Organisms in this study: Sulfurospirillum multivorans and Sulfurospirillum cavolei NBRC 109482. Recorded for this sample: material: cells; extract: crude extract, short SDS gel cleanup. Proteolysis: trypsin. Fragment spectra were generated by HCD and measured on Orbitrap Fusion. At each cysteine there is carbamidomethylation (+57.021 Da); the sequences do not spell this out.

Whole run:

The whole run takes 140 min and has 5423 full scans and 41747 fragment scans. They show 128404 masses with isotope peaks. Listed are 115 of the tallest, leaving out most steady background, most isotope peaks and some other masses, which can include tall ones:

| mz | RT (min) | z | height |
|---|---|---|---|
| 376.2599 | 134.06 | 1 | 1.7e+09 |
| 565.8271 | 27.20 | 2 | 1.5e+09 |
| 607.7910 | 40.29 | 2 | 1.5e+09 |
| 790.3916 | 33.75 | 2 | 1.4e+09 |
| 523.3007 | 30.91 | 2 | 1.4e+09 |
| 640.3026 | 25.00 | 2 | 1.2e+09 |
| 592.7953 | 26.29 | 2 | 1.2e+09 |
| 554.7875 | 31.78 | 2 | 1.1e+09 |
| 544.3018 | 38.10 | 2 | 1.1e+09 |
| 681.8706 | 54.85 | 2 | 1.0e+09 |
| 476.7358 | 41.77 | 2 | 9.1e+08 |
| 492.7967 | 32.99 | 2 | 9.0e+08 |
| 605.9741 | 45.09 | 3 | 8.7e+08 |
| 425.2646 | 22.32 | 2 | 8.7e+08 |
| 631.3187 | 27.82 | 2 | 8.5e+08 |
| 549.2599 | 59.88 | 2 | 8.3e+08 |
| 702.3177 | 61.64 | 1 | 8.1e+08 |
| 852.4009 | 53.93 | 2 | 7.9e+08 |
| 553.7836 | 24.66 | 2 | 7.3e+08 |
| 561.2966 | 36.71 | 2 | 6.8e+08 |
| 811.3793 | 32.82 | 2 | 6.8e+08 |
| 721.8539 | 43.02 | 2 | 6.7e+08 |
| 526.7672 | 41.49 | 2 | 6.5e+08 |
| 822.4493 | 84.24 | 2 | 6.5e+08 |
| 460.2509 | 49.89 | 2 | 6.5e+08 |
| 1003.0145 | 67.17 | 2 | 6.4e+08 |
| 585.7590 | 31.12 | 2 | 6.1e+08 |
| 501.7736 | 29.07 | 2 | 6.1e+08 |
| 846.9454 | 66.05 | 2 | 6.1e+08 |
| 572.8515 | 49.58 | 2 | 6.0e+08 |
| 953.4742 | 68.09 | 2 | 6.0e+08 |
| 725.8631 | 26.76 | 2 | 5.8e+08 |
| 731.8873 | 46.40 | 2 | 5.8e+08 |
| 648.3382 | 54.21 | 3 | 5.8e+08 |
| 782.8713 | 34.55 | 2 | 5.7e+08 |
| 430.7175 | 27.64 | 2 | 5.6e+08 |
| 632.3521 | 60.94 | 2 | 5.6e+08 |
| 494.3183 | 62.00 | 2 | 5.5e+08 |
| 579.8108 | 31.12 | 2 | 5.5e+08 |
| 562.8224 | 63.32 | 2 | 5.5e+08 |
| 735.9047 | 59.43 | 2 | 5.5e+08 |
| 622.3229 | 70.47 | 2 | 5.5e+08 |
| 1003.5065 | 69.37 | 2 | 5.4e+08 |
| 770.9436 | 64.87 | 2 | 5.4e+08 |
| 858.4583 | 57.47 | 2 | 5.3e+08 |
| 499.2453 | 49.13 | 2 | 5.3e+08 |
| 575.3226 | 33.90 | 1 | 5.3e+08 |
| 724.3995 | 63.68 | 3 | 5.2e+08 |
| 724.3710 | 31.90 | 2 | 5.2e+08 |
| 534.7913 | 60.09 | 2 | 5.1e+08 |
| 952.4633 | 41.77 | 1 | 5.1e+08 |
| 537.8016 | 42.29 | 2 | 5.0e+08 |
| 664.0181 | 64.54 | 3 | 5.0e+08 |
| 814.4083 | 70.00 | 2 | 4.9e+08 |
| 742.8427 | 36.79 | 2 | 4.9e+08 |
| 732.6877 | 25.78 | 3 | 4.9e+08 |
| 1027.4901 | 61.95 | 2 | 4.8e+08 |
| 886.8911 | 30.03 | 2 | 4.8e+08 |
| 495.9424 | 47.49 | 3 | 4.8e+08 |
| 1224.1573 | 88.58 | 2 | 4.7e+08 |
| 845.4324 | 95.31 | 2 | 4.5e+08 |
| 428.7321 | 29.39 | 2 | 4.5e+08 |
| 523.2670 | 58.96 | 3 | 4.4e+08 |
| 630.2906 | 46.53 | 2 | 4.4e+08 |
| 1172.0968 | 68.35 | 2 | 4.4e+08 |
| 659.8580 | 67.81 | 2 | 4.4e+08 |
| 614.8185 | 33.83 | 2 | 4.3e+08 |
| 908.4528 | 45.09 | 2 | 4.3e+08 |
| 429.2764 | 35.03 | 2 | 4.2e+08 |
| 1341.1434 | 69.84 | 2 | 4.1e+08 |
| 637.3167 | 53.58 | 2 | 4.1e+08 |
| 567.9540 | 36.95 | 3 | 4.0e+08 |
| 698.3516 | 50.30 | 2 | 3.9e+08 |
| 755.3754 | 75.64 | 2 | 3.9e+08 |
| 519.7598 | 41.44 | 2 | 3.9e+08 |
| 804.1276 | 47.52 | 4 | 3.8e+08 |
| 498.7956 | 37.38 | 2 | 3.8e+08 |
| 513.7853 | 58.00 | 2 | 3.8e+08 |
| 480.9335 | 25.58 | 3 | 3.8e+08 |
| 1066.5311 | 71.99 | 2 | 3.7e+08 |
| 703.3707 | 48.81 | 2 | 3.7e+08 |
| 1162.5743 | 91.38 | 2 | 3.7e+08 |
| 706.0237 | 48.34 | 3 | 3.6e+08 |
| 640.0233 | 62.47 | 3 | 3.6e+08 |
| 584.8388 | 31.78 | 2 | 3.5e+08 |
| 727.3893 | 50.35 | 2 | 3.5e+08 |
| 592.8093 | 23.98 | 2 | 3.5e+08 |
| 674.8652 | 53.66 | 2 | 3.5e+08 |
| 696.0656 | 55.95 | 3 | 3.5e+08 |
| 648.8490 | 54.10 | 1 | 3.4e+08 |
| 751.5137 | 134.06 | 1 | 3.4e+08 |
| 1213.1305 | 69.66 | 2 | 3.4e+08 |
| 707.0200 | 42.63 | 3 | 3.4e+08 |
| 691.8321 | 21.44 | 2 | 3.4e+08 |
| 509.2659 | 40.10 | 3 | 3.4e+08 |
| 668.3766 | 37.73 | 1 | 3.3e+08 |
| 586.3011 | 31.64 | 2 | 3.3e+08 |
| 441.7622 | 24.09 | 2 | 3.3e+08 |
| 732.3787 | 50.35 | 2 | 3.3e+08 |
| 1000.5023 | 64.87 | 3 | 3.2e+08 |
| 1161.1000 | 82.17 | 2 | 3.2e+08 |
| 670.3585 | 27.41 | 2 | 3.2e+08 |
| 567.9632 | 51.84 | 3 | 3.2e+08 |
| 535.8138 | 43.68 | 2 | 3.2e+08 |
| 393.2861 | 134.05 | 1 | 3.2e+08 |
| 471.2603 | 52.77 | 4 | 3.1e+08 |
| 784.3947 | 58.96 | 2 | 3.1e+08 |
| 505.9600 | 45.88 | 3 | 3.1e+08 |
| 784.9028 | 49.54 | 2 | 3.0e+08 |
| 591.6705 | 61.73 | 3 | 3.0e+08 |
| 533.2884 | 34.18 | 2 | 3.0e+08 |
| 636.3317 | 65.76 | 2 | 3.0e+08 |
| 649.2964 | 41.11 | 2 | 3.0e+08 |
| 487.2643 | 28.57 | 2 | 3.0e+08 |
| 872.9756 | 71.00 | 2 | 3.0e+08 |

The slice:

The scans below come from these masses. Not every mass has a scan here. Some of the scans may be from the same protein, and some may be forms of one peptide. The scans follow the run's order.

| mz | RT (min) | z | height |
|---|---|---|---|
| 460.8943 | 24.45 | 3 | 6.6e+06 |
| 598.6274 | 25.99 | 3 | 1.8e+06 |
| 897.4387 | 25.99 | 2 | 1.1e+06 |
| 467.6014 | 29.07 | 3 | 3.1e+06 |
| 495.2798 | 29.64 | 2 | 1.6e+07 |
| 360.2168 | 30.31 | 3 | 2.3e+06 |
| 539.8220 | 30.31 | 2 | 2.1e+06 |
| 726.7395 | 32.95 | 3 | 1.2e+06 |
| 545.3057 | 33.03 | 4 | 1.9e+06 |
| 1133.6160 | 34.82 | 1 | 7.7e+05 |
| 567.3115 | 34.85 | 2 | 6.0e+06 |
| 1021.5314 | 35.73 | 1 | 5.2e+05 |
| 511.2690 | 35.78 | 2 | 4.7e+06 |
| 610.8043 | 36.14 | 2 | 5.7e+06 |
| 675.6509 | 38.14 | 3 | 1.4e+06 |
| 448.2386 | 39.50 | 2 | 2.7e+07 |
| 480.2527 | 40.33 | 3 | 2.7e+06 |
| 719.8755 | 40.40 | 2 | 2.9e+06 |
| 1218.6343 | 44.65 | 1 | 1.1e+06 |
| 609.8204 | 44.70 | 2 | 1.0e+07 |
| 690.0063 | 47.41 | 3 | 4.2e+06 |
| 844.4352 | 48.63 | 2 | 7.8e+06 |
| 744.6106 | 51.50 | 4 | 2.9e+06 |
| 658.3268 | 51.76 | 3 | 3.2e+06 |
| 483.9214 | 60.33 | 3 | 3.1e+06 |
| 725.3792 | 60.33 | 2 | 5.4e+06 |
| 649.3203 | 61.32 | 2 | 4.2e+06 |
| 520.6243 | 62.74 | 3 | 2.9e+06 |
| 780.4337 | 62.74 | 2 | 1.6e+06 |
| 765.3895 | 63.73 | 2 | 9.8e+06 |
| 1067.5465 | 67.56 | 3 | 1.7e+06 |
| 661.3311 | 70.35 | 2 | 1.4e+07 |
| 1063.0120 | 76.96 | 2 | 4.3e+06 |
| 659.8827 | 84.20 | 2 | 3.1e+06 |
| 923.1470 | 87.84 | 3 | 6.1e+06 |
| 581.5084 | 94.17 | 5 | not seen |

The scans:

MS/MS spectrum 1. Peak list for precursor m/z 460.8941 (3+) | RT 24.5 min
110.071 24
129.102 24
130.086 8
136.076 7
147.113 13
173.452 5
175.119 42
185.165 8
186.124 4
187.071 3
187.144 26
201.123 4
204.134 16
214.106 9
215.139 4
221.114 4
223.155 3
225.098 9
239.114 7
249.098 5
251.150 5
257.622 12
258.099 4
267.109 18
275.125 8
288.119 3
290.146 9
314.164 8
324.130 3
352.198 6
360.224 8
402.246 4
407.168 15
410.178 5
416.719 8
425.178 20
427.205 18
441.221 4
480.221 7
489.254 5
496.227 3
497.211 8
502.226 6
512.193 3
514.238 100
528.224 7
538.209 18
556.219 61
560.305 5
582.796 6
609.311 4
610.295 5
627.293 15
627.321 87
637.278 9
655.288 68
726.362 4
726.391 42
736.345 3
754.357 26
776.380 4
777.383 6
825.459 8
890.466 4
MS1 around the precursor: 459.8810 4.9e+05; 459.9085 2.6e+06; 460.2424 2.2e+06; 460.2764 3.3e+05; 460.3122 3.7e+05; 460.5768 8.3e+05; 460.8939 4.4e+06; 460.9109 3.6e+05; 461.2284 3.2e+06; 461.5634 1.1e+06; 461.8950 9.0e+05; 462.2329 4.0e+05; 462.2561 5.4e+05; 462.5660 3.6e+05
Peptide candidates:
#1 HEGTMVVISHDR	secure
Protein: Probable ATP-binding protein YbiT (SMUL_2380, A0AA86AMT7)
Identified fragments:
- immonium H, 110.071
- y1, 175.119
- int. EG, 187.071
- int. IS, 201.123
- y3²⁺, 214.106
- int. SH, 225.098
- a2, 239.114
- b2-H2O, 249.098
- y4²⁺, 257.622
- b2, 267.109
- int. EGT, 288.119
- y2, 290.146
- y5²⁺, 314.164
- b3, 324.130
- b4-H2O, 407.168
- y3-NH3, 410.178
- b4, 425.178
- y3, 427.205
- y4-H2O, 496.227
- y4-NH3, 497.211
- y4, 514.238
- a5, 528.224
- b5-H2O, 538.209
- b5, 556.219
- y5-H2O, 609.311
- y5-NH3, 610.295
- a6, 627.293
- y5, 627.321
- b6-H2O, 637.278
- b6, 655.288
- a7, 726.362
- y6, 726.391
- b7-H2O, 736.345
- b7, 754.357
- y7, 825.459
Likely also present: TLHHISEAEGVGK, charge 3, m/z 459.91; its peaks: y1 147.113, y2 204.134, b2 215.139, b3 352.198, y4 360.224, b4 489.254, y6 560.305, y8 776.380

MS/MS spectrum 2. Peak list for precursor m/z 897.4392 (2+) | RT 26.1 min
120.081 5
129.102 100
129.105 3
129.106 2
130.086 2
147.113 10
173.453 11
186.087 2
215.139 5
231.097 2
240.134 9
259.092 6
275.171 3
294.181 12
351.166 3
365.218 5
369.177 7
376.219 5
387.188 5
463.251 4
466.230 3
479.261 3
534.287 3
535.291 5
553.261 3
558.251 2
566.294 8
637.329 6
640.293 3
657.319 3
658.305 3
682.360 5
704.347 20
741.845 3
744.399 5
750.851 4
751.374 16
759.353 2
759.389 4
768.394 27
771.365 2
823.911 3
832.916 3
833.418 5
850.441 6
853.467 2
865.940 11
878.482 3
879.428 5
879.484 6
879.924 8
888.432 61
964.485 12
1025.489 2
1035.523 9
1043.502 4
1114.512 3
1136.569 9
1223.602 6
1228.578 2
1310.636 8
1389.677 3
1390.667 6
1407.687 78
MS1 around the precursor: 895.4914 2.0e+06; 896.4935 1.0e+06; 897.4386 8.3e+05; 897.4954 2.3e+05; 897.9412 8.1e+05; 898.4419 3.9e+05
Peptide candidates:
#1 EEKPSSTANVNASNAFK	secure
Protein: AMIN family periplasmic protein (SMUL_3198, A0AA86APL8)
Identified fragments:
- immonium F, 120.081
- y1-H2O, 129.102
- y1-NH3, 130.086
- y1, 147.113
- int. AN, 186.087
- a2, 231.097
- b2, 259.092
- y2, 294.181
- y3, 365.218
- b3-H2O, 369.177
- b3, 387.188
- b4-H2O, 466.230
- y4, 479.261
- b5-H2O, 553.261
- int. PSSTAN, 558.251
- y5, 566.294
- y6, 637.329
- b6-H2O, 640.293
- b6, 658.305
- y14²⁺, 704.347
- b15-H2O²⁺, 741.845
- b15²⁺, 750.851
- y7, 751.374
- b7, 759.353
- y15-H2O²⁺, 759.389
- y15²⁺, 768.394
- y16-H2O²⁺, 823.911
- y16²⁺, 832.916
- y8-NH3, 833.418
- y8, 850.441
- parent-H2O²⁺, 888.432
- y9, 964.485
- b10-H2O, 1025.489
- y10, 1035.523
- b10, 1043.502
- y11, 1136.569
- y12, 1223.602
- b12, 1228.578
- y13, 1310.636
- y14-H2O, 1389.677
- y14-NH3, 1390.667
- y14, 1407.687

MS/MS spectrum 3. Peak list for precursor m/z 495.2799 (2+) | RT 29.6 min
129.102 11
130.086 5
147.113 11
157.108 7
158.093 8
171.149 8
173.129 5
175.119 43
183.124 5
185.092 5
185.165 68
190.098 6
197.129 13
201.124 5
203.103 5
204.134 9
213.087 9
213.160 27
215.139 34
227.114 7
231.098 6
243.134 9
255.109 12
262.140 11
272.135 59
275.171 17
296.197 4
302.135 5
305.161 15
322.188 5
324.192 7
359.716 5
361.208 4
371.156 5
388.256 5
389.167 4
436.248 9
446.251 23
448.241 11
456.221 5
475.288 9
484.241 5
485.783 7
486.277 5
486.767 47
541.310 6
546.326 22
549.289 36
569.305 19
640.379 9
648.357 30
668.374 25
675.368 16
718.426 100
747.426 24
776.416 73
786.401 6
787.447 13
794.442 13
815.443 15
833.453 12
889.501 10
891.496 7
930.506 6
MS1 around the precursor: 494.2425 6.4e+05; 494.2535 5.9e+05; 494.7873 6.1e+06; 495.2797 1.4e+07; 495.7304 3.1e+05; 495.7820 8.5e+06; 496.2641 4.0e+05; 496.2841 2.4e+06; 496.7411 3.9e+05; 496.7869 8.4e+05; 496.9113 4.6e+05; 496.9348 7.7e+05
Peptide candidates:
#1 RDPSIVFR	secure
Protein: Probable ATP-binding protein YbiT (SMUL_2380, A0AA86AMT7)
Identified fragments:
- y1-H2O, 157.108
- y1-NH3, 158.093
- y1, 175.119
- b2-NH3, 255.109
- b2, 272.135
- y2-NH3, 305.161
- y2, 322.188
- y6²⁺, 359.716
- b4, 456.221
- parent-H2O²⁺, 486.277
- parent-NH3²⁺, 486.767
- a5, 541.310
- b5, 569.305
- a6, 640.379
- b6, 668.374
- y6, 718.426
- a7, 787.447
- b7, 815.443
- y7, 833.453
Likely also present: VLTEASIAGK, charge 2, m/z 494.79; its peaks: y1 147.113, y2 204.134, b2 213.160, y3 275.171, y4 388.256, y5 475.288, y6 546.326, y7 675.368, y8 776.416, y9 889.501

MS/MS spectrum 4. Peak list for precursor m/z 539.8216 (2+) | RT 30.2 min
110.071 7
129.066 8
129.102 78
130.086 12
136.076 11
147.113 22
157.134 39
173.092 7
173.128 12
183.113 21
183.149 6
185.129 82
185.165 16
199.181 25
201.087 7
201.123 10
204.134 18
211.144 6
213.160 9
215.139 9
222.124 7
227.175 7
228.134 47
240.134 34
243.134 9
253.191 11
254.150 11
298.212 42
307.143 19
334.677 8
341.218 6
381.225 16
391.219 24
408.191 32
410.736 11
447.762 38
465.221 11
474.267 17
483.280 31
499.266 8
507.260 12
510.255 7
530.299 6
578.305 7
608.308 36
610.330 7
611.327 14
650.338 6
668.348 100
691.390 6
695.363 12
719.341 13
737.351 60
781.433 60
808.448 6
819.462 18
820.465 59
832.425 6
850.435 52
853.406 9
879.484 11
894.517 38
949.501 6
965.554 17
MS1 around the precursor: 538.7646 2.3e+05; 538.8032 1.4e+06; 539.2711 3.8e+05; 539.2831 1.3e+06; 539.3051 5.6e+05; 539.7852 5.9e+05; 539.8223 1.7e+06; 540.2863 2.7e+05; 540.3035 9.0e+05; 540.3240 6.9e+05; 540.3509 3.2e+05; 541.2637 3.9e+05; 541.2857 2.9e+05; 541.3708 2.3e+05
Peptide candidates:
#1 IALIGHNGVGK	secure
Protein: Probable ATP-binding protein YbiT (SMUL_2380, A0AA86AMT7)
Identified fragments:
- immonium H, 110.071
- y1-H2O, 129.102
- y1-NH3, 130.086
- y1, 147.113
- a2, 157.134
- b2, 185.129
- int. LI-CO, 199.181
- y2, 204.134
- int. LI, 227.175
- b3, 298.212
- y7²⁺, 334.677
- y8²⁺, 391.219
- y9²⁺, 447.762
- y5, 474.267
- y10²⁺, 483.280
- y6, 611.327
- y7, 668.348
- y8, 781.433
- y9, 894.517
- y10, 965.554

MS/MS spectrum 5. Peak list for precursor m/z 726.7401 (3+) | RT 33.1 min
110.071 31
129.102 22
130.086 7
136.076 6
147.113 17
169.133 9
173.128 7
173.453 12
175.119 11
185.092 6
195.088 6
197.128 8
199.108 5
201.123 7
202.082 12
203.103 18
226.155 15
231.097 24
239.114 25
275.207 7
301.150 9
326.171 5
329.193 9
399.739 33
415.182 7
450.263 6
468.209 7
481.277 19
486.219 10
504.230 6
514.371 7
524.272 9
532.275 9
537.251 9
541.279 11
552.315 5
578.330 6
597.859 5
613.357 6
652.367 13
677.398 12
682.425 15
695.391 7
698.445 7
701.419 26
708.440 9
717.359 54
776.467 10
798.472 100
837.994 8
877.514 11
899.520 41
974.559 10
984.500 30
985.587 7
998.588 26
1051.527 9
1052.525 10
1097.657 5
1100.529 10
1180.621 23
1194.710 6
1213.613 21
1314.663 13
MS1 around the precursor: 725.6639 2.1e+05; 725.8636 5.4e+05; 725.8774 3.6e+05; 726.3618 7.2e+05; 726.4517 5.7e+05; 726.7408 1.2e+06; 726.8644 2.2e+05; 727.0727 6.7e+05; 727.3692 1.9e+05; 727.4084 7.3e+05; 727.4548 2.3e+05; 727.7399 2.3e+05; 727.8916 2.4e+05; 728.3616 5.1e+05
Peptide candidates:
#1 TETTAPKPSAPVVTPPSIEKK	secure
Protein: AMIN family periplasmic protein (SMUL_3198, A0AA86APL8)
Identified fragments:
- y1-H2O, 129.102
- y1-NH3, 130.086
- y1, 147.113
- int. PV-CO, 169.133
- int. VT-CO, 173.128
- int. PS, 185.092
- int. PV, 197.128
- int. TP, 199.108
- int. VT, 201.123
- a2, 203.103
- int. PK, 226.155
- b2, 231.097
- y2, 275.207
- y7²⁺, 399.739
- b4-H2O, 415.182
- y8²⁺, 450.263
- int. PKPSA, 481.277
- b5-H2O, 486.219
- b5, 504.230
- int. PPSIE, 524.272
- b11-H2O²⁺, 532.275
- b11²⁺, 541.279
- int. PKPSAP, 578.330
- y11²⁺, 597.859
- int. PPSIEK, 652.367
- y6, 701.419
- y7, 798.472
- y16²⁺, 837.994
- y8, 899.520
- y19²⁺, 974.559
- b10, 984.500
- y9, 998.588
- y10, 1097.657
- b12, 1180.621
- y11, 1194.710

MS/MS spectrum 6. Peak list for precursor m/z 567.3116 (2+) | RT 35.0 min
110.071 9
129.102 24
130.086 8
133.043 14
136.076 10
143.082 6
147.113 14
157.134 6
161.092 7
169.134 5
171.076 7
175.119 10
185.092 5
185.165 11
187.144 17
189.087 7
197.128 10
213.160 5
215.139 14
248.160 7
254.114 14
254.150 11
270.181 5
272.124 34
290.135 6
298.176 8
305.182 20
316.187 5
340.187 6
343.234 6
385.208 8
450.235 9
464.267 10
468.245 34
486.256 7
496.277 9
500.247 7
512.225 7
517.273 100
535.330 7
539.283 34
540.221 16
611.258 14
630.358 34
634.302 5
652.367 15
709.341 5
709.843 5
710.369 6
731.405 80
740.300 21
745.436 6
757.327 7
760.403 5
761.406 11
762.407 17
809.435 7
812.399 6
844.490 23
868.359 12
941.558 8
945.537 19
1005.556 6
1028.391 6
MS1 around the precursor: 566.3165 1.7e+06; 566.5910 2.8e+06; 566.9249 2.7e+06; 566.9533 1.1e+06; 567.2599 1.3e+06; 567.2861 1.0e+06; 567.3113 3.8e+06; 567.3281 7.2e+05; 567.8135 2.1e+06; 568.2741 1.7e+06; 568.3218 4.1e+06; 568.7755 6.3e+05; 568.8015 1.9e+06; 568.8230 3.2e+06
Peptide candidates:
#1 STTLTLPSSAR	secure
Protein: AMIN family periplasmic protein (SMUL_3198, A0AA86APL8)
Identified fragments:
- a2, 161.092
- b2-H2O, 171.076
- y1, 175.119
- int. PS, 185.092
- int. TL-CO, 187.144
- b2, 189.087
- int. TL-H2O, 197.128
- int. TL, 215.139
- b3-H2O, 272.124
- b3, 290.135
- int. LPS, 298.176
- int. TTL, 316.187
- b4-H2O, 385.208
- y9-H2O²⁺, 464.267
- b5-H2O, 486.256
- y5-NH3, 500.247
- y5, 517.273
- y6, 630.358
- y7, 731.405
- y8, 844.490
- y9, 945.537

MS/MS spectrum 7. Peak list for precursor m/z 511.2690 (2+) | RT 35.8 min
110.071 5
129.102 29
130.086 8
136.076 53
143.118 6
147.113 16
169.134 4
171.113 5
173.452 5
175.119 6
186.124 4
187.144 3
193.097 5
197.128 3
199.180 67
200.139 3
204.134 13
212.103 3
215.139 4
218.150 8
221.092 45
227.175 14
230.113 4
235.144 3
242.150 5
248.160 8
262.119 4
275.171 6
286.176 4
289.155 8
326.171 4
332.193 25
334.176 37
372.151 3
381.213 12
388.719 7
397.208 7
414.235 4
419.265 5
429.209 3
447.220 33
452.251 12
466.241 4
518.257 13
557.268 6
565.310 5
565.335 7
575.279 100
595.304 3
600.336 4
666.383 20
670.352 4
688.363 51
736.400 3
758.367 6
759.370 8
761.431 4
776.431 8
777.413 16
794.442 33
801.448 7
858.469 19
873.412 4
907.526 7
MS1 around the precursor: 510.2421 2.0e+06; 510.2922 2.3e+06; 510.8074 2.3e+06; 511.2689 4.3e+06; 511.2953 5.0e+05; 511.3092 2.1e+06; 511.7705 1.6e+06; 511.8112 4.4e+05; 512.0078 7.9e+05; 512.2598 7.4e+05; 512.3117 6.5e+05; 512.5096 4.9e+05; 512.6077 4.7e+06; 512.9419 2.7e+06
Peptide candidates:
#1 YGLIGAN(deam)GAGK	secure
Protein: Probable ATP-binding protein YbiT (SMUL_2380, A0AA86AMT7)
Identified fragments:
- y1-H2O, 129.102
- y1-NH3, 130.086
- immonium Y, 136.076
- int. GL-CO, 143.118
- y1, 147.113
- int. GL, 171.113
- y2-H2O, 186.124
- a2, 193.097
- int. LI-CO, 199.180
- y2, 204.134
- b2, 221.092
- int. LI, 227.175
- int. IGA, 242.150
- y3, 275.171
- y4, 332.193
- b3, 334.176
- y5, 447.220
- y6, 518.257
- y7, 575.279
- y8, 688.363
- y9, 801.448
- y10, 858.469

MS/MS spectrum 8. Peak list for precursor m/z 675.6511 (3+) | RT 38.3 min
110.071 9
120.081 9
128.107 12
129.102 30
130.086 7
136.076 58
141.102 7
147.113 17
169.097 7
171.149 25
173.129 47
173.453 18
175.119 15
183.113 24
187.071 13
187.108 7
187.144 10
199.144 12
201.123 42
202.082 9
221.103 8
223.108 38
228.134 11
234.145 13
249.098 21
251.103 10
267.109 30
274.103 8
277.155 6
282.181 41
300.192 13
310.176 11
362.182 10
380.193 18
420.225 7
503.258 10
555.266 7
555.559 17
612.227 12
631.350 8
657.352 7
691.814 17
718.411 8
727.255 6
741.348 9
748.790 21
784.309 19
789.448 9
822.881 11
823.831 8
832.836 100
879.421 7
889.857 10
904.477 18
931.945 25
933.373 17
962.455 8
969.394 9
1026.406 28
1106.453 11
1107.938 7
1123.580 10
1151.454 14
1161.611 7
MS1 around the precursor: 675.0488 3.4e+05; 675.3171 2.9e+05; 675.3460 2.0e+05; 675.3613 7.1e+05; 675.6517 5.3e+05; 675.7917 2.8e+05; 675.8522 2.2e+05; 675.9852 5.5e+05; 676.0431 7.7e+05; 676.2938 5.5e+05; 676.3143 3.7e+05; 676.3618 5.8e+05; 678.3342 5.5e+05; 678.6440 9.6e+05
Peptide candidates:
#1 EHLYVTGDFSDEKVNDR with an M+1 precursor	secure
Protein: Probable ATP-binding protein YbiT (SMUL_2380, A0AA86AMT7)
Identified fragments:
- immonium H, 110.071
- immonium F, 120.081
- immonium Y, 136.076
- y1, 175.119
- b2-H2O, 249.098
- b2, 267.109
- int. TGD, 274.103
- b3-H2O, 362.182
- b3, 380.193
- y4, 503.258
- y9²⁺, 555.266
- y5, 631.350
- y12²⁺, 691.814
- y13²⁺, 741.348
- y14²⁺, 822.881
- y15²⁺, 879.421
- y8, 962.455

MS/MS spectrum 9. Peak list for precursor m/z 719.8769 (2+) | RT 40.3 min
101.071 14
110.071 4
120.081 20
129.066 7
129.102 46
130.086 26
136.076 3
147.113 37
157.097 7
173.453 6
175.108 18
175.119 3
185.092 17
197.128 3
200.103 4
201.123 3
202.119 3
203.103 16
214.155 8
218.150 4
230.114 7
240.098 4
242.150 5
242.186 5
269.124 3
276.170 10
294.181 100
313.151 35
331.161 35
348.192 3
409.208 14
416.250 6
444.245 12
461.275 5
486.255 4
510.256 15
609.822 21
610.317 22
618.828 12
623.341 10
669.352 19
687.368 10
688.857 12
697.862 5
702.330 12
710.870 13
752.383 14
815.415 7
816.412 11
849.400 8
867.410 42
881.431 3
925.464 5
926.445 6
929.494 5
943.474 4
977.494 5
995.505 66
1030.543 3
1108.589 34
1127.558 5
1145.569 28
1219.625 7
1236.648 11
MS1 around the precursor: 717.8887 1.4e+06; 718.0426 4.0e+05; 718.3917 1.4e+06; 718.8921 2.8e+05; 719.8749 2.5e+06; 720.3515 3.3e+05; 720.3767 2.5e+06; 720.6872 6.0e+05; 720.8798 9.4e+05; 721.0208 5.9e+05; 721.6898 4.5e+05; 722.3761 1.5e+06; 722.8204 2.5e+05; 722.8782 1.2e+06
Peptide candidates:
#1 TTQIKDELTDFK	secure
Protein: AMIN family periplasmic protein (SMUL_3198, A0AA86APL8)
Identified fragments:
- immonium Q, 101.071
- immonium F, 120.081
- y1-H2O, 129.102
- y1-NH3, 130.086
- y1, 147.113
- a2, 175.108
- b2-H2O, 185.092
- int. TQ-CO, 202.119
- b2, 203.103
- int. QI-CO, 214.155
- int. TQ, 230.114
- int. QI, 242.150
- int. IK, 242.186
- y2-H2O, 276.170
- y2, 294.181
- b3-H2O, 313.151
- b3, 331.161
- y3, 409.208
- a4, 416.250
- b4, 444.245
- int. IKDE, 486.255
- y4, 510.256
- y10-H2O²⁺, 609.822
- y10-NH3²⁺, 610.317
- y10²⁺, 618.828
- y5, 623.341
- y11²⁺, 669.352
- b6, 687.368
- parent-H2O²⁺, 710.870
- y6, 752.383
- b7, 816.412
- y7-H2O, 849.400
- y7, 867.410
- b8, 929.494
- y8-H2O, 977.494
- y8, 995.505
- b9, 1030.543
- y9, 1108.589
- b10-H2O, 1127.558
- b10, 1145.569
- y10-NH3, 1219.625
- y10, 1236.648

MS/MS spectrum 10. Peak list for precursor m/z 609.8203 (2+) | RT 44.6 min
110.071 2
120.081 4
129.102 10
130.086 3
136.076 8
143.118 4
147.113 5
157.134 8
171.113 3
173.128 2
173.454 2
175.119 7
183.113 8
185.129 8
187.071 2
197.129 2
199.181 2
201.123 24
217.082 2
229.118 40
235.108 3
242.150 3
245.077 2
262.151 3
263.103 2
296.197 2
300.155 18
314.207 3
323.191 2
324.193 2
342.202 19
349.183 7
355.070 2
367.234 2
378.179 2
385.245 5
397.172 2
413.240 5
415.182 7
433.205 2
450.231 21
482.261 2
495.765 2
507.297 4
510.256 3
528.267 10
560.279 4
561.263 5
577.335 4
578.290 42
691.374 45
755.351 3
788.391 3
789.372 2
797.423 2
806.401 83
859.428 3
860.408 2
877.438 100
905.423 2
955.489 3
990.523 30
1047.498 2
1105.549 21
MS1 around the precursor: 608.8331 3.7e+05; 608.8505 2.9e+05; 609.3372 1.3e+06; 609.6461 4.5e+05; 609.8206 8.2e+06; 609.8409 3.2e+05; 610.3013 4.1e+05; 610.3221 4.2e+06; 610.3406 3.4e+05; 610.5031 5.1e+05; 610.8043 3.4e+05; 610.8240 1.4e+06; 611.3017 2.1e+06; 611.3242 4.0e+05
Peptide candidates:
#1 LDIADIQTSSR	secure
Protein: Probable ATP-binding protein YbiT (SMUL_2380, A0AA86AMT7)
Identified fragments:
- int. IA-CO, 157.134
- y1, 175.119
- int. IA, 185.129
- int. AD, 187.071
- a2, 201.123
- b2, 229.118
- int. IQ, 242.150
- y2, 262.151
- int. DIA, 300.155
- a3, 314.207
- b3-H2O, 324.193
- b3, 342.202
- y3, 349.183
- a4, 385.245
- b4, 413.240
- int. DIAD, 415.182
- y4-NH3, 433.205
- y4, 450.231
- y9²⁺, 495.765
- b5-H2O, 510.256
- b5, 528.267
- y5-H2O, 560.279
- y5-NH3, 561.263
- y5, 578.290
- y6, 691.374
- y7-H2O, 788.391
- y7-NH3, 789.372
- y7, 806.401
- y8-H2O, 859.428
- y8-NH3, 860.408
- y8, 877.438
- y9, 990.523
- y10, 1105.549

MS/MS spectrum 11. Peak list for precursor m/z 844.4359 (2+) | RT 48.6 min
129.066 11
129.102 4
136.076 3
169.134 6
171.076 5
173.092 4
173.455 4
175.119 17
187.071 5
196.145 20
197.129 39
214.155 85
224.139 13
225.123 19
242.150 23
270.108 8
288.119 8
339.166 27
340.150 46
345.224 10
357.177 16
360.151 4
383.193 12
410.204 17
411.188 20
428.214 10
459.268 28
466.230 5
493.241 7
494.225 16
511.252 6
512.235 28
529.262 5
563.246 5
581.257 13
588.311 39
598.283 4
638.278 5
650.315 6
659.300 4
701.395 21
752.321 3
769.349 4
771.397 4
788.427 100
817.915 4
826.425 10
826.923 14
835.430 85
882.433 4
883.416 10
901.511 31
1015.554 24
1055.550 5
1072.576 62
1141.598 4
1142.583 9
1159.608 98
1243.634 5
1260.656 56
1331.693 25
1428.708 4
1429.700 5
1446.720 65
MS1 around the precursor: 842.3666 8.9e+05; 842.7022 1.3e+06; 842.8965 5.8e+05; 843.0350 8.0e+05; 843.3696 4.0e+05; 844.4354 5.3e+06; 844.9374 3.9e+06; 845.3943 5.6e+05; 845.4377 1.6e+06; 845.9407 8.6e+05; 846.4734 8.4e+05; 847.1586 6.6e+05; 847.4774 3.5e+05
Peptide candidates:
#1 QIDATSGNISIENGLR	secure
Protein: Probable ATP-binding protein YbiT (SMUL_2380, A0AA86AMT7)
Identified fragments:
- int. AT, 173.092
- y1, 175.119
- int. DA, 187.071
- a2, 214.155
- b2-H2O, 224.139
- b2-NH3, 225.123
- b2, 242.150
- int. DAT-H2O, 270.108
- int. DAT, 288.119
- b3-H2O, 339.166
- b3-NH3, 340.150
- y3, 345.224
- b3, 357.177
- int. TSGN, 360.151
- b4-H2O, 410.204
- b4-NH3, 411.188
- b4, 428.214
- y4, 459.268
- b5-H2O, 511.252
- b5-NH3, 512.235
- b5, 529.262
- y5, 588.311
- b6-H2O, 598.283
- y6, 701.395
- b8-H2O, 769.349
- y7-NH3, 771.397
- y7, 788.427
- parent-H2O²⁺, 835.430
- b9-H2O, 882.433
- b9-NH3, 883.416
- y8, 901.511
- y9, 1015.554
- y10-NH3, 1055.550
- y10, 1072.576
- y11-H2O, 1141.598
- y11-NH3, 1142.583
- y11, 1159.608
- y12-NH3, 1243.634
- y12, 1260.656
- y13, 1331.693
- y14-H2O, 1428.708
- y14-NH3, 1429.700
- y14, 1446.720

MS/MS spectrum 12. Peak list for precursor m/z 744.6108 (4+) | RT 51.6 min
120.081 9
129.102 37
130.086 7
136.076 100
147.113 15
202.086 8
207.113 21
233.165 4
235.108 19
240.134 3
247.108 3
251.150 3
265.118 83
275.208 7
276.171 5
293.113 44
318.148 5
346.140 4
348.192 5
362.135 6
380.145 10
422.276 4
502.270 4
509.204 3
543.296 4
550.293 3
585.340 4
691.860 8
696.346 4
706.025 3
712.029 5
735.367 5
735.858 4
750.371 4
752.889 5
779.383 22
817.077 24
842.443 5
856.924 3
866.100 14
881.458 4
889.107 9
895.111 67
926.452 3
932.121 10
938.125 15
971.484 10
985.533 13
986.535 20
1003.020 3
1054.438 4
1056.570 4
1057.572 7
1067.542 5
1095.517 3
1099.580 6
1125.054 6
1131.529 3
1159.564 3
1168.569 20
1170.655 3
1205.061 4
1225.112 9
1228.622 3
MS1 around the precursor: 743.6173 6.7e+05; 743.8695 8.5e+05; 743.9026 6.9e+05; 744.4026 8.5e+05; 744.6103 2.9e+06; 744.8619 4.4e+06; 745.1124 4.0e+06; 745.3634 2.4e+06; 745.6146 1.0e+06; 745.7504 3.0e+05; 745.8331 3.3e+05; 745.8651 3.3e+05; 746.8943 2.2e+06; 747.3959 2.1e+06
Peptide candidates: no reliable match

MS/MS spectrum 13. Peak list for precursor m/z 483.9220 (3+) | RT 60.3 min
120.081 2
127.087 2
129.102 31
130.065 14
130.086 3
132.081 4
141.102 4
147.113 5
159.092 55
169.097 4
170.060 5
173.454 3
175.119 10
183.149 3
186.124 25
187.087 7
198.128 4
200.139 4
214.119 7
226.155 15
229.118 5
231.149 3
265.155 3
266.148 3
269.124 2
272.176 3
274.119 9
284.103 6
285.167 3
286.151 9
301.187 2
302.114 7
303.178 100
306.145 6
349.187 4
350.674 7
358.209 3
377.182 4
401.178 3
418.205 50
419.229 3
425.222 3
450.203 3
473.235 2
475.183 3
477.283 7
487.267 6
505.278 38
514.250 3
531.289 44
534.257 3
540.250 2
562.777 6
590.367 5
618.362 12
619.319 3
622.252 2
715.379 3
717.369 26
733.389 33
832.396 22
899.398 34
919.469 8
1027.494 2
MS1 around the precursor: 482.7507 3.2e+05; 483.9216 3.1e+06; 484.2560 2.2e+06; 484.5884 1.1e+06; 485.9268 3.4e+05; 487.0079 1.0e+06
Peptide candidates:
#1 KATGFIDWLDQR	secure
Protein: Ubiquinol--cytochrome c reductase, cytochrome B subunit (SMUL_2522, A0AA86E3F6)
Identified fragments:
- immonium F, 120.081
- immonium W, 159.092
- y1, 175.119
- b2, 200.139
- int. ID, 229.118
- y4²⁺, 266.148
- int. DW-CO, 274.119
- y2-H2O, 285.167
- y2-NH3, 286.151
- b3, 301.187
- int. DW, 302.114
- y2, 303.178
- int. TGF, 306.145
- y5-NH3²⁺, 350.674
- b4, 358.209
- int. ATGF, 377.182
- y3-NH3, 401.178
- y3, 418.205
- int. TGFI, 419.229
- a5, 477.283
- b5-H2O, 487.267
- b5, 505.278
- y4, 531.289
- a6, 590.367
- b6, 618.362
- b7-H2O, 715.379
- y5, 717.369
- b7, 733.389
- y6, 832.396
- b8, 919.469
Likely also present: NVLPKPFDDFMK, charge 3, m/z 484.25; its peaks: y1 147.113, b2 214.119, y3 425.222, y4 540.250, y7 899.398, y8 1027.494

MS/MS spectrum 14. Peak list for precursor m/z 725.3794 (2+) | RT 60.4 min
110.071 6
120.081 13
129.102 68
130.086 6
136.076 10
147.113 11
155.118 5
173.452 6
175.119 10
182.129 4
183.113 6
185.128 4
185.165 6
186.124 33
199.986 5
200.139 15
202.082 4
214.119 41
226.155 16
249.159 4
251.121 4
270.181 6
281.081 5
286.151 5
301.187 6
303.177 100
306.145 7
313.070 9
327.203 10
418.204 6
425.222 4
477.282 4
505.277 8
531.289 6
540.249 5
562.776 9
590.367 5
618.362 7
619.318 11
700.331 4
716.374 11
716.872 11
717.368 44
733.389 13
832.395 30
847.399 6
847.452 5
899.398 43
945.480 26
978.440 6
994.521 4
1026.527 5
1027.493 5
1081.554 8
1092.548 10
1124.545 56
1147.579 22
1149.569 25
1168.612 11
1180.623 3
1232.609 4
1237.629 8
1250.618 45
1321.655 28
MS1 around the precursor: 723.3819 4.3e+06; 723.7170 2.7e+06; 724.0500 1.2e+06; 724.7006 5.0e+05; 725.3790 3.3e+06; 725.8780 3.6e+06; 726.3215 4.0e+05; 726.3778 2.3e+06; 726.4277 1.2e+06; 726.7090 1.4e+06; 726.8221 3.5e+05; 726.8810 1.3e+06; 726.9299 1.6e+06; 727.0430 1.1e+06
Same neutral mass as scan 13, in a different charge state and at about the same time. Recurring here: that scan's b6, b7, y1, y2, y3, y4, y5 and y6.
Peptide candidates:
#1 KATGFIDWLDQR	secure
Protein: Ubiquinol--cytochrome c reductase, cytochrome B subunit (SMUL_2522, A0AA86E3F6)
Identified fragments:
- immonium F, 120.081
- y1, 175.119
- b2-H2O, 182.129
- b2-NH3, 183.113
- b2, 200.139
- y2-NH3, 286.151
- b3, 301.187
- y2, 303.177
- int. TGF, 306.145
- y3, 418.204
- a5, 477.282
- b5, 505.277
- y4, 531.289
- a6, 590.367
- b6, 618.362
- parent-H2O²⁺, 716.374
- parent-NH3²⁺, 716.872
- y5, 717.368
- b7, 733.389
- y6, 832.395
- y7, 945.480
- y8, 1092.548
- b10, 1147.579
- y9, 1149.569
- y10-H2O, 1232.609
- y10, 1250.618
- y11, 1321.655

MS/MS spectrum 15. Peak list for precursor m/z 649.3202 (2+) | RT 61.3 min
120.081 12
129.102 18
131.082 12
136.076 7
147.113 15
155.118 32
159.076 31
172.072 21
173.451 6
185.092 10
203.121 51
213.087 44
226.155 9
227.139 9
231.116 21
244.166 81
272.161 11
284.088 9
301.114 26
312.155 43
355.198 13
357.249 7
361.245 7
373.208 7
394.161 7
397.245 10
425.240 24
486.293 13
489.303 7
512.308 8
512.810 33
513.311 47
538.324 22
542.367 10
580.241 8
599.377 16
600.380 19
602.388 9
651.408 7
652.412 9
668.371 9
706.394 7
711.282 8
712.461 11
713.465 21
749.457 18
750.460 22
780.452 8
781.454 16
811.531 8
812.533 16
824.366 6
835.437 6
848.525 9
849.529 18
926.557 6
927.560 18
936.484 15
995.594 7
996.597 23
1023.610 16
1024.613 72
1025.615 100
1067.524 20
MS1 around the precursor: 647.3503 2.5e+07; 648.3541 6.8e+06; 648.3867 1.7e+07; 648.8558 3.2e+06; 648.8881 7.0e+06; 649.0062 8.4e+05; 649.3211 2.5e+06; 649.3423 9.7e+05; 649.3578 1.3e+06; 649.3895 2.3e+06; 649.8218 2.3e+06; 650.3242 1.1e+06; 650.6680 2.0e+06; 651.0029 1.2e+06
Peptide candidates:
#1 VMMTEYWIPK	secure
Protein: Ubiquinol--cytochrome c reductase, cytochrome B subunit (SMUL_2522, A0AA86E3F6)
Identified fragments:
- y1-H2O, 129.102
- immonium Y, 136.076
- y1, 147.113
- a2, 203.121
- y2-H2O, 226.155
- y2-NH3, 227.139
- b2, 231.116
- y2, 244.166
- y3, 357.249
- y5, 706.394
- y6, 835.437
- y7, 936.484
- y8, 1067.524
Likely also present: SAIPDVIIIEPK, charge 2, m/z 647.89; its peaks: b2 159.076, b3 272.161, y3 373.208, y4 486.293, y5 599.377, y6 712.461, y7 811.531, y8 926.557, y9 1023.610

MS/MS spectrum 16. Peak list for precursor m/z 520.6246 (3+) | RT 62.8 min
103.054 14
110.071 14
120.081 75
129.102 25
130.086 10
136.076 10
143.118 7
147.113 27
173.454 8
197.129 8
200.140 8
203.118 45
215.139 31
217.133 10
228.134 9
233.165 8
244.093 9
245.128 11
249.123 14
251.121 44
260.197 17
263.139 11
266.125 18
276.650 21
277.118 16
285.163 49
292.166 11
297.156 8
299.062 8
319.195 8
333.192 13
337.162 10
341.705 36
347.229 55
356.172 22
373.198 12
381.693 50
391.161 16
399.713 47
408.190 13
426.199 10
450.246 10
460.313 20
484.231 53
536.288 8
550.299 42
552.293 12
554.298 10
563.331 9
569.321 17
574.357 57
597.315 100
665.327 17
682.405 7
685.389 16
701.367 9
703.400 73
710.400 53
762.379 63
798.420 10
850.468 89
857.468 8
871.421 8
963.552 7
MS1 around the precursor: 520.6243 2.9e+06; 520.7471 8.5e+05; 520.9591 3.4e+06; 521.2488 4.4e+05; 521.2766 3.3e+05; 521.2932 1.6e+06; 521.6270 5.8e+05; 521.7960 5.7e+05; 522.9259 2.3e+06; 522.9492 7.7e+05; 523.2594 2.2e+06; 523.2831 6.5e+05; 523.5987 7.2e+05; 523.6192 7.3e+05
Peptide candidates:
#1 FAHQLLFENISLK	secure
Protein: Probable ATP-binding protein YbiT (SMUL_2380, A0AA86AMT7)
Identified fragments:
- immonium H, 110.071
- immonium F, 120.081
- y1-H2O, 129.102
- y1-NH3, 130.086
- y1, 147.113
- int. NI-CO, 200.140
- int. NI, 228.134
- int. EN, 244.093
- int. FE-CO, 249.123
- y2, 260.197
- int. HQ, 266.125
- int. FE, 277.118
- int. AHQ, 337.162
- y3, 347.229
- b3, 356.172
- int. FEN, 391.161
- int. AHQL, 450.246
- y4, 460.313
- b4, 484.231
- a5, 569.321
- y5, 574.357
- b5, 597.315
- a6, 682.405
- y6-H2O, 685.389
- y6, 703.400
- b6, 710.400
- y7, 850.468
- b7, 857.468
- y8, 963.552

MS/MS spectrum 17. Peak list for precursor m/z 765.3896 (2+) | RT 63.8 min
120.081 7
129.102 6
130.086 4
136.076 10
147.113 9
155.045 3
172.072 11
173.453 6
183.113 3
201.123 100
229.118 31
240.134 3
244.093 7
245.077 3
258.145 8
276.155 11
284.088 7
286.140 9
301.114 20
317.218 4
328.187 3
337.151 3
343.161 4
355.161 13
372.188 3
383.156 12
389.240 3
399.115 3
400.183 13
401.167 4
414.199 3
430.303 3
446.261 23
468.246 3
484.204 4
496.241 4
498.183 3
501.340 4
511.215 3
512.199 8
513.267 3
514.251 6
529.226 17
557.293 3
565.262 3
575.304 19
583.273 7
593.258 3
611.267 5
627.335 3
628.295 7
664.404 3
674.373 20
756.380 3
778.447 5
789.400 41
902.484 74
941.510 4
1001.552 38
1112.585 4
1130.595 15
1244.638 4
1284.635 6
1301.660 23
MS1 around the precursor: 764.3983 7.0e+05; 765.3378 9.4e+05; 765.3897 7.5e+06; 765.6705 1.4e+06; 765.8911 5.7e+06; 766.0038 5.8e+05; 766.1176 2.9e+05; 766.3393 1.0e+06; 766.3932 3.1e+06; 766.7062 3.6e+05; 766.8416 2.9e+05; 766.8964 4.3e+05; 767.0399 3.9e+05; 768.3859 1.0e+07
Peptide candidates:
#1 DIGNEVLDVEGIEK	secure
Protein: Probable ATP-binding protein YbiT (SMUL_2380, A0AA86AMT7)
Identified fragments:
- y1-H2O, 129.102
- y1-NH3, 130.086
- y1, 147.113
- int. GN, 172.072
- a2, 201.123
- b2, 229.118
- int. NE, 244.093
- a3, 258.145
- y2, 276.155
- b3, 286.140
- int. GNE, 301.114
- int. VLD, 328.187
- int. NEV, 343.161
- a4, 372.188
- b4-NH3, 383.156
- y3, 389.240
- b4, 400.183
- int. DVEG, 401.167
- int. IGNE, 414.199
- y4, 446.261
- b5-H2O, 511.215
- b5-NH3, 512.199
- b5, 529.226
- y5-H2O, 557.293
- y5, 575.304
- b6-NH3, 611.267
- b6, 628.295
- y6, 674.373
- parent-H2O²⁺, 756.380
- y7, 789.400
- y8, 902.484
- y9, 1001.552
- y10-H2O, 1112.585
- y10, 1130.595
- y11, 1244.638
- y12-NH3, 1284.635
- y12, 1301.660
Likely also present: VEGNCDEFGTDEYNYALGLK, charge 3, m/z 765.34; its peaks: y3 317.218, y4 430.303, y5 501.340, y6 664.404, y7 778.447, y8 941.510

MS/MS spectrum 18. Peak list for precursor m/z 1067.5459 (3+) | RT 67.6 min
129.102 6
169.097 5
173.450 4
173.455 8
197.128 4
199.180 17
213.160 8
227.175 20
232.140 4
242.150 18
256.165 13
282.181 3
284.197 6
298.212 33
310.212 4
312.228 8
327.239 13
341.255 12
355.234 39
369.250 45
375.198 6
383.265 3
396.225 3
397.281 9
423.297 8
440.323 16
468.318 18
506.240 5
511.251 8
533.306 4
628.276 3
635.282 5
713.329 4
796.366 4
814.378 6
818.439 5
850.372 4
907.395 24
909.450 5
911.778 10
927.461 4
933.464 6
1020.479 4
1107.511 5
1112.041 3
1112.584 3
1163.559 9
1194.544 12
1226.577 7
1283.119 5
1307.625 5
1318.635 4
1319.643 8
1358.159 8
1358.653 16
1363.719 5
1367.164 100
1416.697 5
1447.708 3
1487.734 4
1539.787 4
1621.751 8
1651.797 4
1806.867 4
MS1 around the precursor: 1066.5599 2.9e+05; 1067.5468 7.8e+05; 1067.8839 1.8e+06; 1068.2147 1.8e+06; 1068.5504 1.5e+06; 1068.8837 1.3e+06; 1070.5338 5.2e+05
Peptide candidates: none found

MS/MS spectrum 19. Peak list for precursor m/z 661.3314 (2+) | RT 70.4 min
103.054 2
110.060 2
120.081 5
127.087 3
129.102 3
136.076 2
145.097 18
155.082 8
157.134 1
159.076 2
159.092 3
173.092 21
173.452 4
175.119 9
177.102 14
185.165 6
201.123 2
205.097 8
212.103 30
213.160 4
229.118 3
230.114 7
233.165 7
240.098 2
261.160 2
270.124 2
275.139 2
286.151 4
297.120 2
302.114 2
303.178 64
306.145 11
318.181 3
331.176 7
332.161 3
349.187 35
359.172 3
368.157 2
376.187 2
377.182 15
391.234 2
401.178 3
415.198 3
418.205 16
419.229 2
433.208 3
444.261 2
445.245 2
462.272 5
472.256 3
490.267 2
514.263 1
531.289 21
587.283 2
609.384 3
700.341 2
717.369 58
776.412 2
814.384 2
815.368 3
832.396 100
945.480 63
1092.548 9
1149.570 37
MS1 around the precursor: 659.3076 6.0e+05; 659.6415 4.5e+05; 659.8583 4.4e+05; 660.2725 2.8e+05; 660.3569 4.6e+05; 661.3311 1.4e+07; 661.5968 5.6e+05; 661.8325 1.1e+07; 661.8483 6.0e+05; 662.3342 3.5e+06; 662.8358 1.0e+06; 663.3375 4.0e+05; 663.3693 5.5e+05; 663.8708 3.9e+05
Compared with scan 13, the neutral mass is about 128.10 Da lighter. Recurring here: scan 13's y1, y2, y3, y4, y5 and y6. Shifted by that mass: that scan's b3 to 173.092 (b2 here), b4 to 230.114 (b3 here), b5 to 377.182 (b4 here), b6 to 490.267 (b5 here).
Peptide candidates:
#1 ATGFIDWLDQR	secure
Protein: Ubiquinol--cytochrome c reductase, cytochrome B subunit (SMUL_2522, A0AA86E3F6)
Identified fragments:
- immonium F, 120.081
- a2, 145.097
- b2-H2O, 155.082
- int. TG, 159.076
- immonium W, 159.092
- b2, 173.092
- y1, 175.119
- int. GF-CO, 177.102
- int. ID-CO, 201.123
- int. GF, 205.097
- b3-H2O, 212.103
- int. ID, 229.118
- b3, 230.114
- int. FI-CO, 233.165
- int. FI, 261.160
- y2-NH3, 286.151
- int. DW, 302.114
- y2, 303.178
- int. TGF, 306.145
- int. GFI, 318.181
- a4, 349.187
- b4-H2O, 359.172
- int. FID, 376.187
- b4, 377.182
- y3-NH3, 401.178
- int. IDW, 415.198
- y3, 418.205
- int. TGFI, 419.229
- int. GFID, 433.208
- a5, 462.272
- b5-H2O, 472.256
- b5, 490.267
- y4-NH3, 514.263
- y4, 531.289
- b6-H2O, 587.283
- y5-NH3, 700.341
- y5, 717.369
- y6-H2O, 814.384
- y6-NH3, 815.368
- y6, 832.396
- y7, 945.480
- y8, 1092.548
- y9, 1149.570

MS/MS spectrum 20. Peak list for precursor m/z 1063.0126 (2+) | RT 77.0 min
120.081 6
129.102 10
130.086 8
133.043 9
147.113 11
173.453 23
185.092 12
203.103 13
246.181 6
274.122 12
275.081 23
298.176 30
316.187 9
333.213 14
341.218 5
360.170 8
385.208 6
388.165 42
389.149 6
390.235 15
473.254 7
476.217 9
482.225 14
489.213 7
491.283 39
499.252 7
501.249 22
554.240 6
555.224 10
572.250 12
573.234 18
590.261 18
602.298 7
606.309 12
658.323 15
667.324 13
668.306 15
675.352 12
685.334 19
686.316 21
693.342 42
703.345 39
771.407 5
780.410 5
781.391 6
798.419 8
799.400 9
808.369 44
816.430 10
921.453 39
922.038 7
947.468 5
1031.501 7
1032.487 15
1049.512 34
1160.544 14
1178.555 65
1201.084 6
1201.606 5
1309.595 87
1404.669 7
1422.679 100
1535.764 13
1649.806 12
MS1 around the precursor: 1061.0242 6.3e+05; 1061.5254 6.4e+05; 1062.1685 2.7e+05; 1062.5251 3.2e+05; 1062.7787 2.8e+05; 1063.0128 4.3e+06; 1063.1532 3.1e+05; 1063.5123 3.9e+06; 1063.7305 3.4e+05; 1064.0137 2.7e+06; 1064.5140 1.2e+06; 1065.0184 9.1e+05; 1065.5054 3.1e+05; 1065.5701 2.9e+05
Peptide candidates:
#1 TTLCNILMEQLDSDTGSVK	secure
Protein: Probable ATP-binding protein YbiT (SMUL_2380, A0AA86AMT7)
Identified fragments:
- y1-H2O, 129.102
- y1-NH3, 130.086
- immonium C(cam), 133.043
- y1, 147.113
- b2-H2O, 185.092
- b2, 203.103
- y2, 246.181
- int. LC, 274.122
- int. CN, 275.081
- b3-H2O, 298.176
- b3, 316.187
- y3, 333.213
- int. NIL, 341.218
- int. LCN, 388.165
- int. MEQ, 389.149
- y4, 390.235
- b4, 476.217
- int. TLCN, 489.213
- y5, 491.283
- int. LCNI, 501.249
- b5-H2O, 572.250
- b5-NH3, 573.234
- b5, 590.261
- y6, 606.309
- a6, 675.352
- b6-H2O, 685.334
- b6-NH3, 686.316
- y7, 693.342
- b6, 703.345
- b7-H2O, 798.419
- b7-NH3, 799.400
- y8, 808.369
- b7, 816.430
- y9, 921.453
- b8, 947.468
- y10-H2O, 1031.501
- y10-NH3, 1032.487
- y10, 1049.512
- y11-H2O, 1160.544
- y11, 1178.555
- y12, 1309.595
- y13-H2O, 1404.669
- y13, 1422.679
- y14, 1535.764
- y15, 1649.806

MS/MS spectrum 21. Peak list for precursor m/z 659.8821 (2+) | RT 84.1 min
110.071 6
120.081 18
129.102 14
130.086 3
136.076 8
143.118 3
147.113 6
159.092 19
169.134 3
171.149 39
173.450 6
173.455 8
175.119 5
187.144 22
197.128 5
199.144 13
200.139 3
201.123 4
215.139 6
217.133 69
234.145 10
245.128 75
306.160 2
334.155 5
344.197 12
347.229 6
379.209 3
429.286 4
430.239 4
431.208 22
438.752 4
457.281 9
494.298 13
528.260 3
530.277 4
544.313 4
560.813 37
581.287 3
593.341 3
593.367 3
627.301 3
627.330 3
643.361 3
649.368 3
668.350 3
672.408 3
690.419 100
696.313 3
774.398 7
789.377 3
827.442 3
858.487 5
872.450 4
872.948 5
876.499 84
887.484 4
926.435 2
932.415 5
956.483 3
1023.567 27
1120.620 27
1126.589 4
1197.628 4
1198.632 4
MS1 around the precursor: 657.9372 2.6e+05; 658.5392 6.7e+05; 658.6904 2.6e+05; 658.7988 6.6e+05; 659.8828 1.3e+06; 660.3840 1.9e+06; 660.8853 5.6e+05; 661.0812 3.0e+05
Peptide candidates:
#1 VVPFWPVFLSK	secure
Protein: Ubiquinol--cytochrome c reductase, cytochrome B subunit (SMUL_2522, A0AA86E3F6)
Identified fragments:
- immonium F, 120.081
- y1-H2O, 129.102
- y1-NH3, 130.086
- y1, 147.113
- immonium W, 159.092
- int. VP-CO, 169.134
- a2, 171.149
- int. VP, 197.128
- b2, 199.144
- int. LS, 201.123
- int. PF-CO, 217.133
- y2, 234.145
- int. PF, 245.128
- int. FW-CO, 306.160
- int. FW, 334.155
- int. VPF, 344.197
- y3, 347.229
- y7-NH3²⁺, 430.239
- int. PFW, 431.208
- y7²⁺, 438.752
- int. PVFL, 457.281
- y4, 494.298
- int. PFWP, 528.260
- int. VPFW, 530.277
- int. PVFLS, 544.313
- y9²⁺, 560.813
- y5, 593.367
- int. PFWPV, 627.330
- y6-H2O, 672.408
- y6, 690.419
- int. PFWPVF, 774.398
- y7-H2O, 858.487
- y7, 876.499
- y8, 1023.567
- y9, 1120.620

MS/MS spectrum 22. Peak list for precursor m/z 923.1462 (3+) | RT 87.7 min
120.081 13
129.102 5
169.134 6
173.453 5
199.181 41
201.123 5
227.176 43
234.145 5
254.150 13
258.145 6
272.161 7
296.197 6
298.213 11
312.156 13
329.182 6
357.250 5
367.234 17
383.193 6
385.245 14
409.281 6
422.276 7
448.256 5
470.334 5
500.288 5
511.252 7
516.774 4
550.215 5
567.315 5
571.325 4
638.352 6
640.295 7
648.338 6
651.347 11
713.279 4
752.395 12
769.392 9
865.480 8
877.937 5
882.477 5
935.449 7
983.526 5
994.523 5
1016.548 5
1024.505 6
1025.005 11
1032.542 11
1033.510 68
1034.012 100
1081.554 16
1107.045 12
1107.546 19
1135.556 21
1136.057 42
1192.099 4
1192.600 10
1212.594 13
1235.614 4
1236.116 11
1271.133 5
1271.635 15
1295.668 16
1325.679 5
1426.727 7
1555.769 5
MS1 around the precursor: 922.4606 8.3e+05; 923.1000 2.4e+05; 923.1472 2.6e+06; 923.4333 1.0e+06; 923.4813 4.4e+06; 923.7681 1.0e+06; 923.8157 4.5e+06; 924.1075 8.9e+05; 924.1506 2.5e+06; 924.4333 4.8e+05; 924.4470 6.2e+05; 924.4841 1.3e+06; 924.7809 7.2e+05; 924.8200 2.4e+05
Peptide candidates:
#1 ILASLGFPVDAQETLMSELTGGDKFK	secure
Protein: Probable ATP-binding protein YbiT (SMUL_2380, A0AA86AMT7)
Identified fragments:
- immonium F, 120.081
- y1-H2O, 129.102
- a2, 199.181
- int. SL, 201.123
- b2, 227.176
- int. LAS-H2O, 254.150
- int. SLG, 258.145
- int. LAS, 272.161
- b3, 298.213
- int. PVD, 312.156
- int. ASLG, 329.182
- a4, 357.250
- b4-H2O, 367.234
- int. PVDA, 383.193
- b4, 385.245
- y3, 422.276
- int. PVDAQ, 511.252
- int. PVDAQE, 640.295
- y6, 651.347
- y7, 752.395
- y8, 865.480
- y16²⁺, 877.937
- y17²⁺, 935.449
- y9, 994.523
- y19-H2O²⁺, 1024.505
- y19-NH3²⁺, 1025.005
- y19²⁺, 1033.510
- y19²⁺ 13C, 1034.012
- y10, 1081.554
- y20²⁺, 1107.045
- y20²⁺ 13C, 1107.546
- y21²⁺, 1135.556
- y21²⁺ 13C, 1136.057
- y22²⁺, 1192.099
- y22²⁺ 13C, 1192.600
- y11, 1212.594
- y23²⁺, 1235.614
- y23²⁺ 13C, 1236.116
- y24²⁺, 1271.133
- y12, 1325.679
- y13, 1426.727
- y14, 1555.769

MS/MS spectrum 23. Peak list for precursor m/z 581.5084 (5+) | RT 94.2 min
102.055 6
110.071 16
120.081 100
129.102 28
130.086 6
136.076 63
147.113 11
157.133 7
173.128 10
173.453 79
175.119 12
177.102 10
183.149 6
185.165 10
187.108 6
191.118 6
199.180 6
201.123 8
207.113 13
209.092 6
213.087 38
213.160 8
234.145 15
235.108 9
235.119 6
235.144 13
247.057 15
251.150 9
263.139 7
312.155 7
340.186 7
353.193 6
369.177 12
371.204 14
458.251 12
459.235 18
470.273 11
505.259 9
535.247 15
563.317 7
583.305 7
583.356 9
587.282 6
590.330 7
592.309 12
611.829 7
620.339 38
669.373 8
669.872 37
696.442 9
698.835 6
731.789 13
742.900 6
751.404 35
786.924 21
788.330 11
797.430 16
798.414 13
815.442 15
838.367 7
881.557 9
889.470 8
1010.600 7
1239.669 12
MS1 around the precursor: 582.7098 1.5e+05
Peptide candidates: unassigned

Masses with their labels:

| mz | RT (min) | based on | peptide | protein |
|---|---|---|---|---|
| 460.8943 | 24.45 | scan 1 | HEGTMVVISHDR | Probable ATP-binding protein YbiT (A0AA86AMT7) |
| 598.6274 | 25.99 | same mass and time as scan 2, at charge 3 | EEKPSSTANVNASNAFK | AMIN family periplasmic protein (A0AA86APL8) |
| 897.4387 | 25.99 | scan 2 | EEKPSSTANVNASNAFK | AMIN family periplasmic protein (A0AA86APL8) |
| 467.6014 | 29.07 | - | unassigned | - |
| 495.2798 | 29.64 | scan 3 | RDPSIVFR | Probable ATP-binding protein YbiT (A0AA86AMT7) |
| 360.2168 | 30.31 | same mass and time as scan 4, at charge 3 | IALIGHNGVGK | Probable ATP-binding protein YbiT (A0AA86AMT7) |
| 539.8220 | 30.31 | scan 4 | IALIGHNGVGK | Probable ATP-binding protein YbiT (A0AA86AMT7) |
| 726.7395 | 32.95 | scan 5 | TETTAPKPSAPVVTPPSIEKK | AMIN family periplasmic protein (A0AA86APL8) |
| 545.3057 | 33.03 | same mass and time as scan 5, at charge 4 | TETTAPKPSAPVVTPPSIEKK | AMIN family periplasmic protein (A0AA86APL8) |
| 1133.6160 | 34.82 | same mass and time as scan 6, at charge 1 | STTLTLPSSAR | AMIN family periplasmic protein (A0AA86APL8) |
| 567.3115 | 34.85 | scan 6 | STTLTLPSSAR | AMIN family periplasmic protein (A0AA86APL8) |
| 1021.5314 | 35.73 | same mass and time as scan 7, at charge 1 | YGLIGAN(deam)GAGK | Probable ATP-binding protein YbiT (A0AA86AMT7) |
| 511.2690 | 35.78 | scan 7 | YGLIGAN(deam)GAGK | Probable ATP-binding protein YbiT (A0AA86AMT7) |
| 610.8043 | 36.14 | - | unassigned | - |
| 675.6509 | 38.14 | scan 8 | EHLYVTGDFSDEKVNDR with an M+1 precursor | Probable ATP-binding protein YbiT (A0AA86AMT7) |
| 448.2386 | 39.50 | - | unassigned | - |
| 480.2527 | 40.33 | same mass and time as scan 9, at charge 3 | TTQIKDELTDFK | AMIN family periplasmic protein (A0AA86APL8) |
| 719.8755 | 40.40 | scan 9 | TTQIKDELTDFK | AMIN family periplasmic protein (A0AA86APL8) |
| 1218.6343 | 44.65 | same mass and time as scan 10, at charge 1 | LDIADIQTSSR | Probable ATP-binding protein YbiT (A0AA86AMT7) |
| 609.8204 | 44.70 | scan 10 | LDIADIQTSSR | Probable ATP-binding protein YbiT (A0AA86AMT7) |
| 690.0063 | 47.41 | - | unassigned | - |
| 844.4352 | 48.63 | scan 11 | QIDATSGNISIENGLR | Probable ATP-binding protein YbiT (A0AA86AMT7) |
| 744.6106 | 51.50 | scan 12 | unassigned | - |
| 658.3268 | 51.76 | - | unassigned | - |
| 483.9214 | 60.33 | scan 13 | KATGFIDWLDQR | Ubiquinol--cytochrome c reductase, cytochrome B subunit (A0AA86E3F6) |
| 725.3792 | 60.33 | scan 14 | KATGFIDWLDQR | Ubiquinol--cytochrome c reductase, cytochrome B subunit (A0AA86E3F6) |
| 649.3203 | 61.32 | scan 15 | VMMTEYWIPK | Ubiquinol--cytochrome c reductase, cytochrome B subunit (A0AA86E3F6) |
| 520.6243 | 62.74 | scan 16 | FAHQLLFENISLK | Probable ATP-binding protein YbiT (A0AA86AMT7) |
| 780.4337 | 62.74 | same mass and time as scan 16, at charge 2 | FAHQLLFENISLK | Probable ATP-binding protein YbiT (A0AA86AMT7) |
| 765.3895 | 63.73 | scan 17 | DIGNEVLDVEGIEK | Probable ATP-binding protein YbiT (A0AA86AMT7) |
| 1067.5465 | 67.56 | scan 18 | unassigned | - |
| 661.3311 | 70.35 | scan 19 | ATGFIDWLDQR | Ubiquinol--cytochrome c reductase, cytochrome B subunit (A0AA86E3F6) |
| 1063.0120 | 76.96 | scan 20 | TTLCNILMEQLDSDTGSVK | Probable ATP-binding protein YbiT (A0AA86AMT7) |
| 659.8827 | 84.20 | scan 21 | VVPFWPVFLSK | Ubiquinol--cytochrome c reductase, cytochrome B subunit (A0AA86E3F6) |
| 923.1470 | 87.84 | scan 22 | ILASLGFPVDAQETLMSELTGGDKFK | Probable ATP-binding protein YbiT (A0AA86AMT7) |
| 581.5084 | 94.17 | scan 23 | unassigned | - |

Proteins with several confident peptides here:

- Scans 1, 3, 4, 7, 8, 10, 11, 16, 17, 20 and 22: 11 peptides of Probable ATP-binding protein YbiT (SMUL_2380, A0AA86AMT7). These scans cover residues 11-23, 30-40, 50-65, 100-116, 140-165, 203-214, 294-312, 316-329 and 350-379 of its 531 residues.
- Scans 2, 5, 6 and 9: 4 peptides of AMIN family periplasmic protein (SMUL_3198, A0AA86APL8). These scans cover residues 34-56, 95-115 and 125-141 of its 235 residues.
- Scans 13, 14, 15, 19 and 21: 4 peptides of Ubiquinol--cytochrome c reductase, cytochrome B subunit (SMUL_2522, A0AA86E3F6). These scans cover residues 6-17, 26-35 and 246-256 of its 421 residues.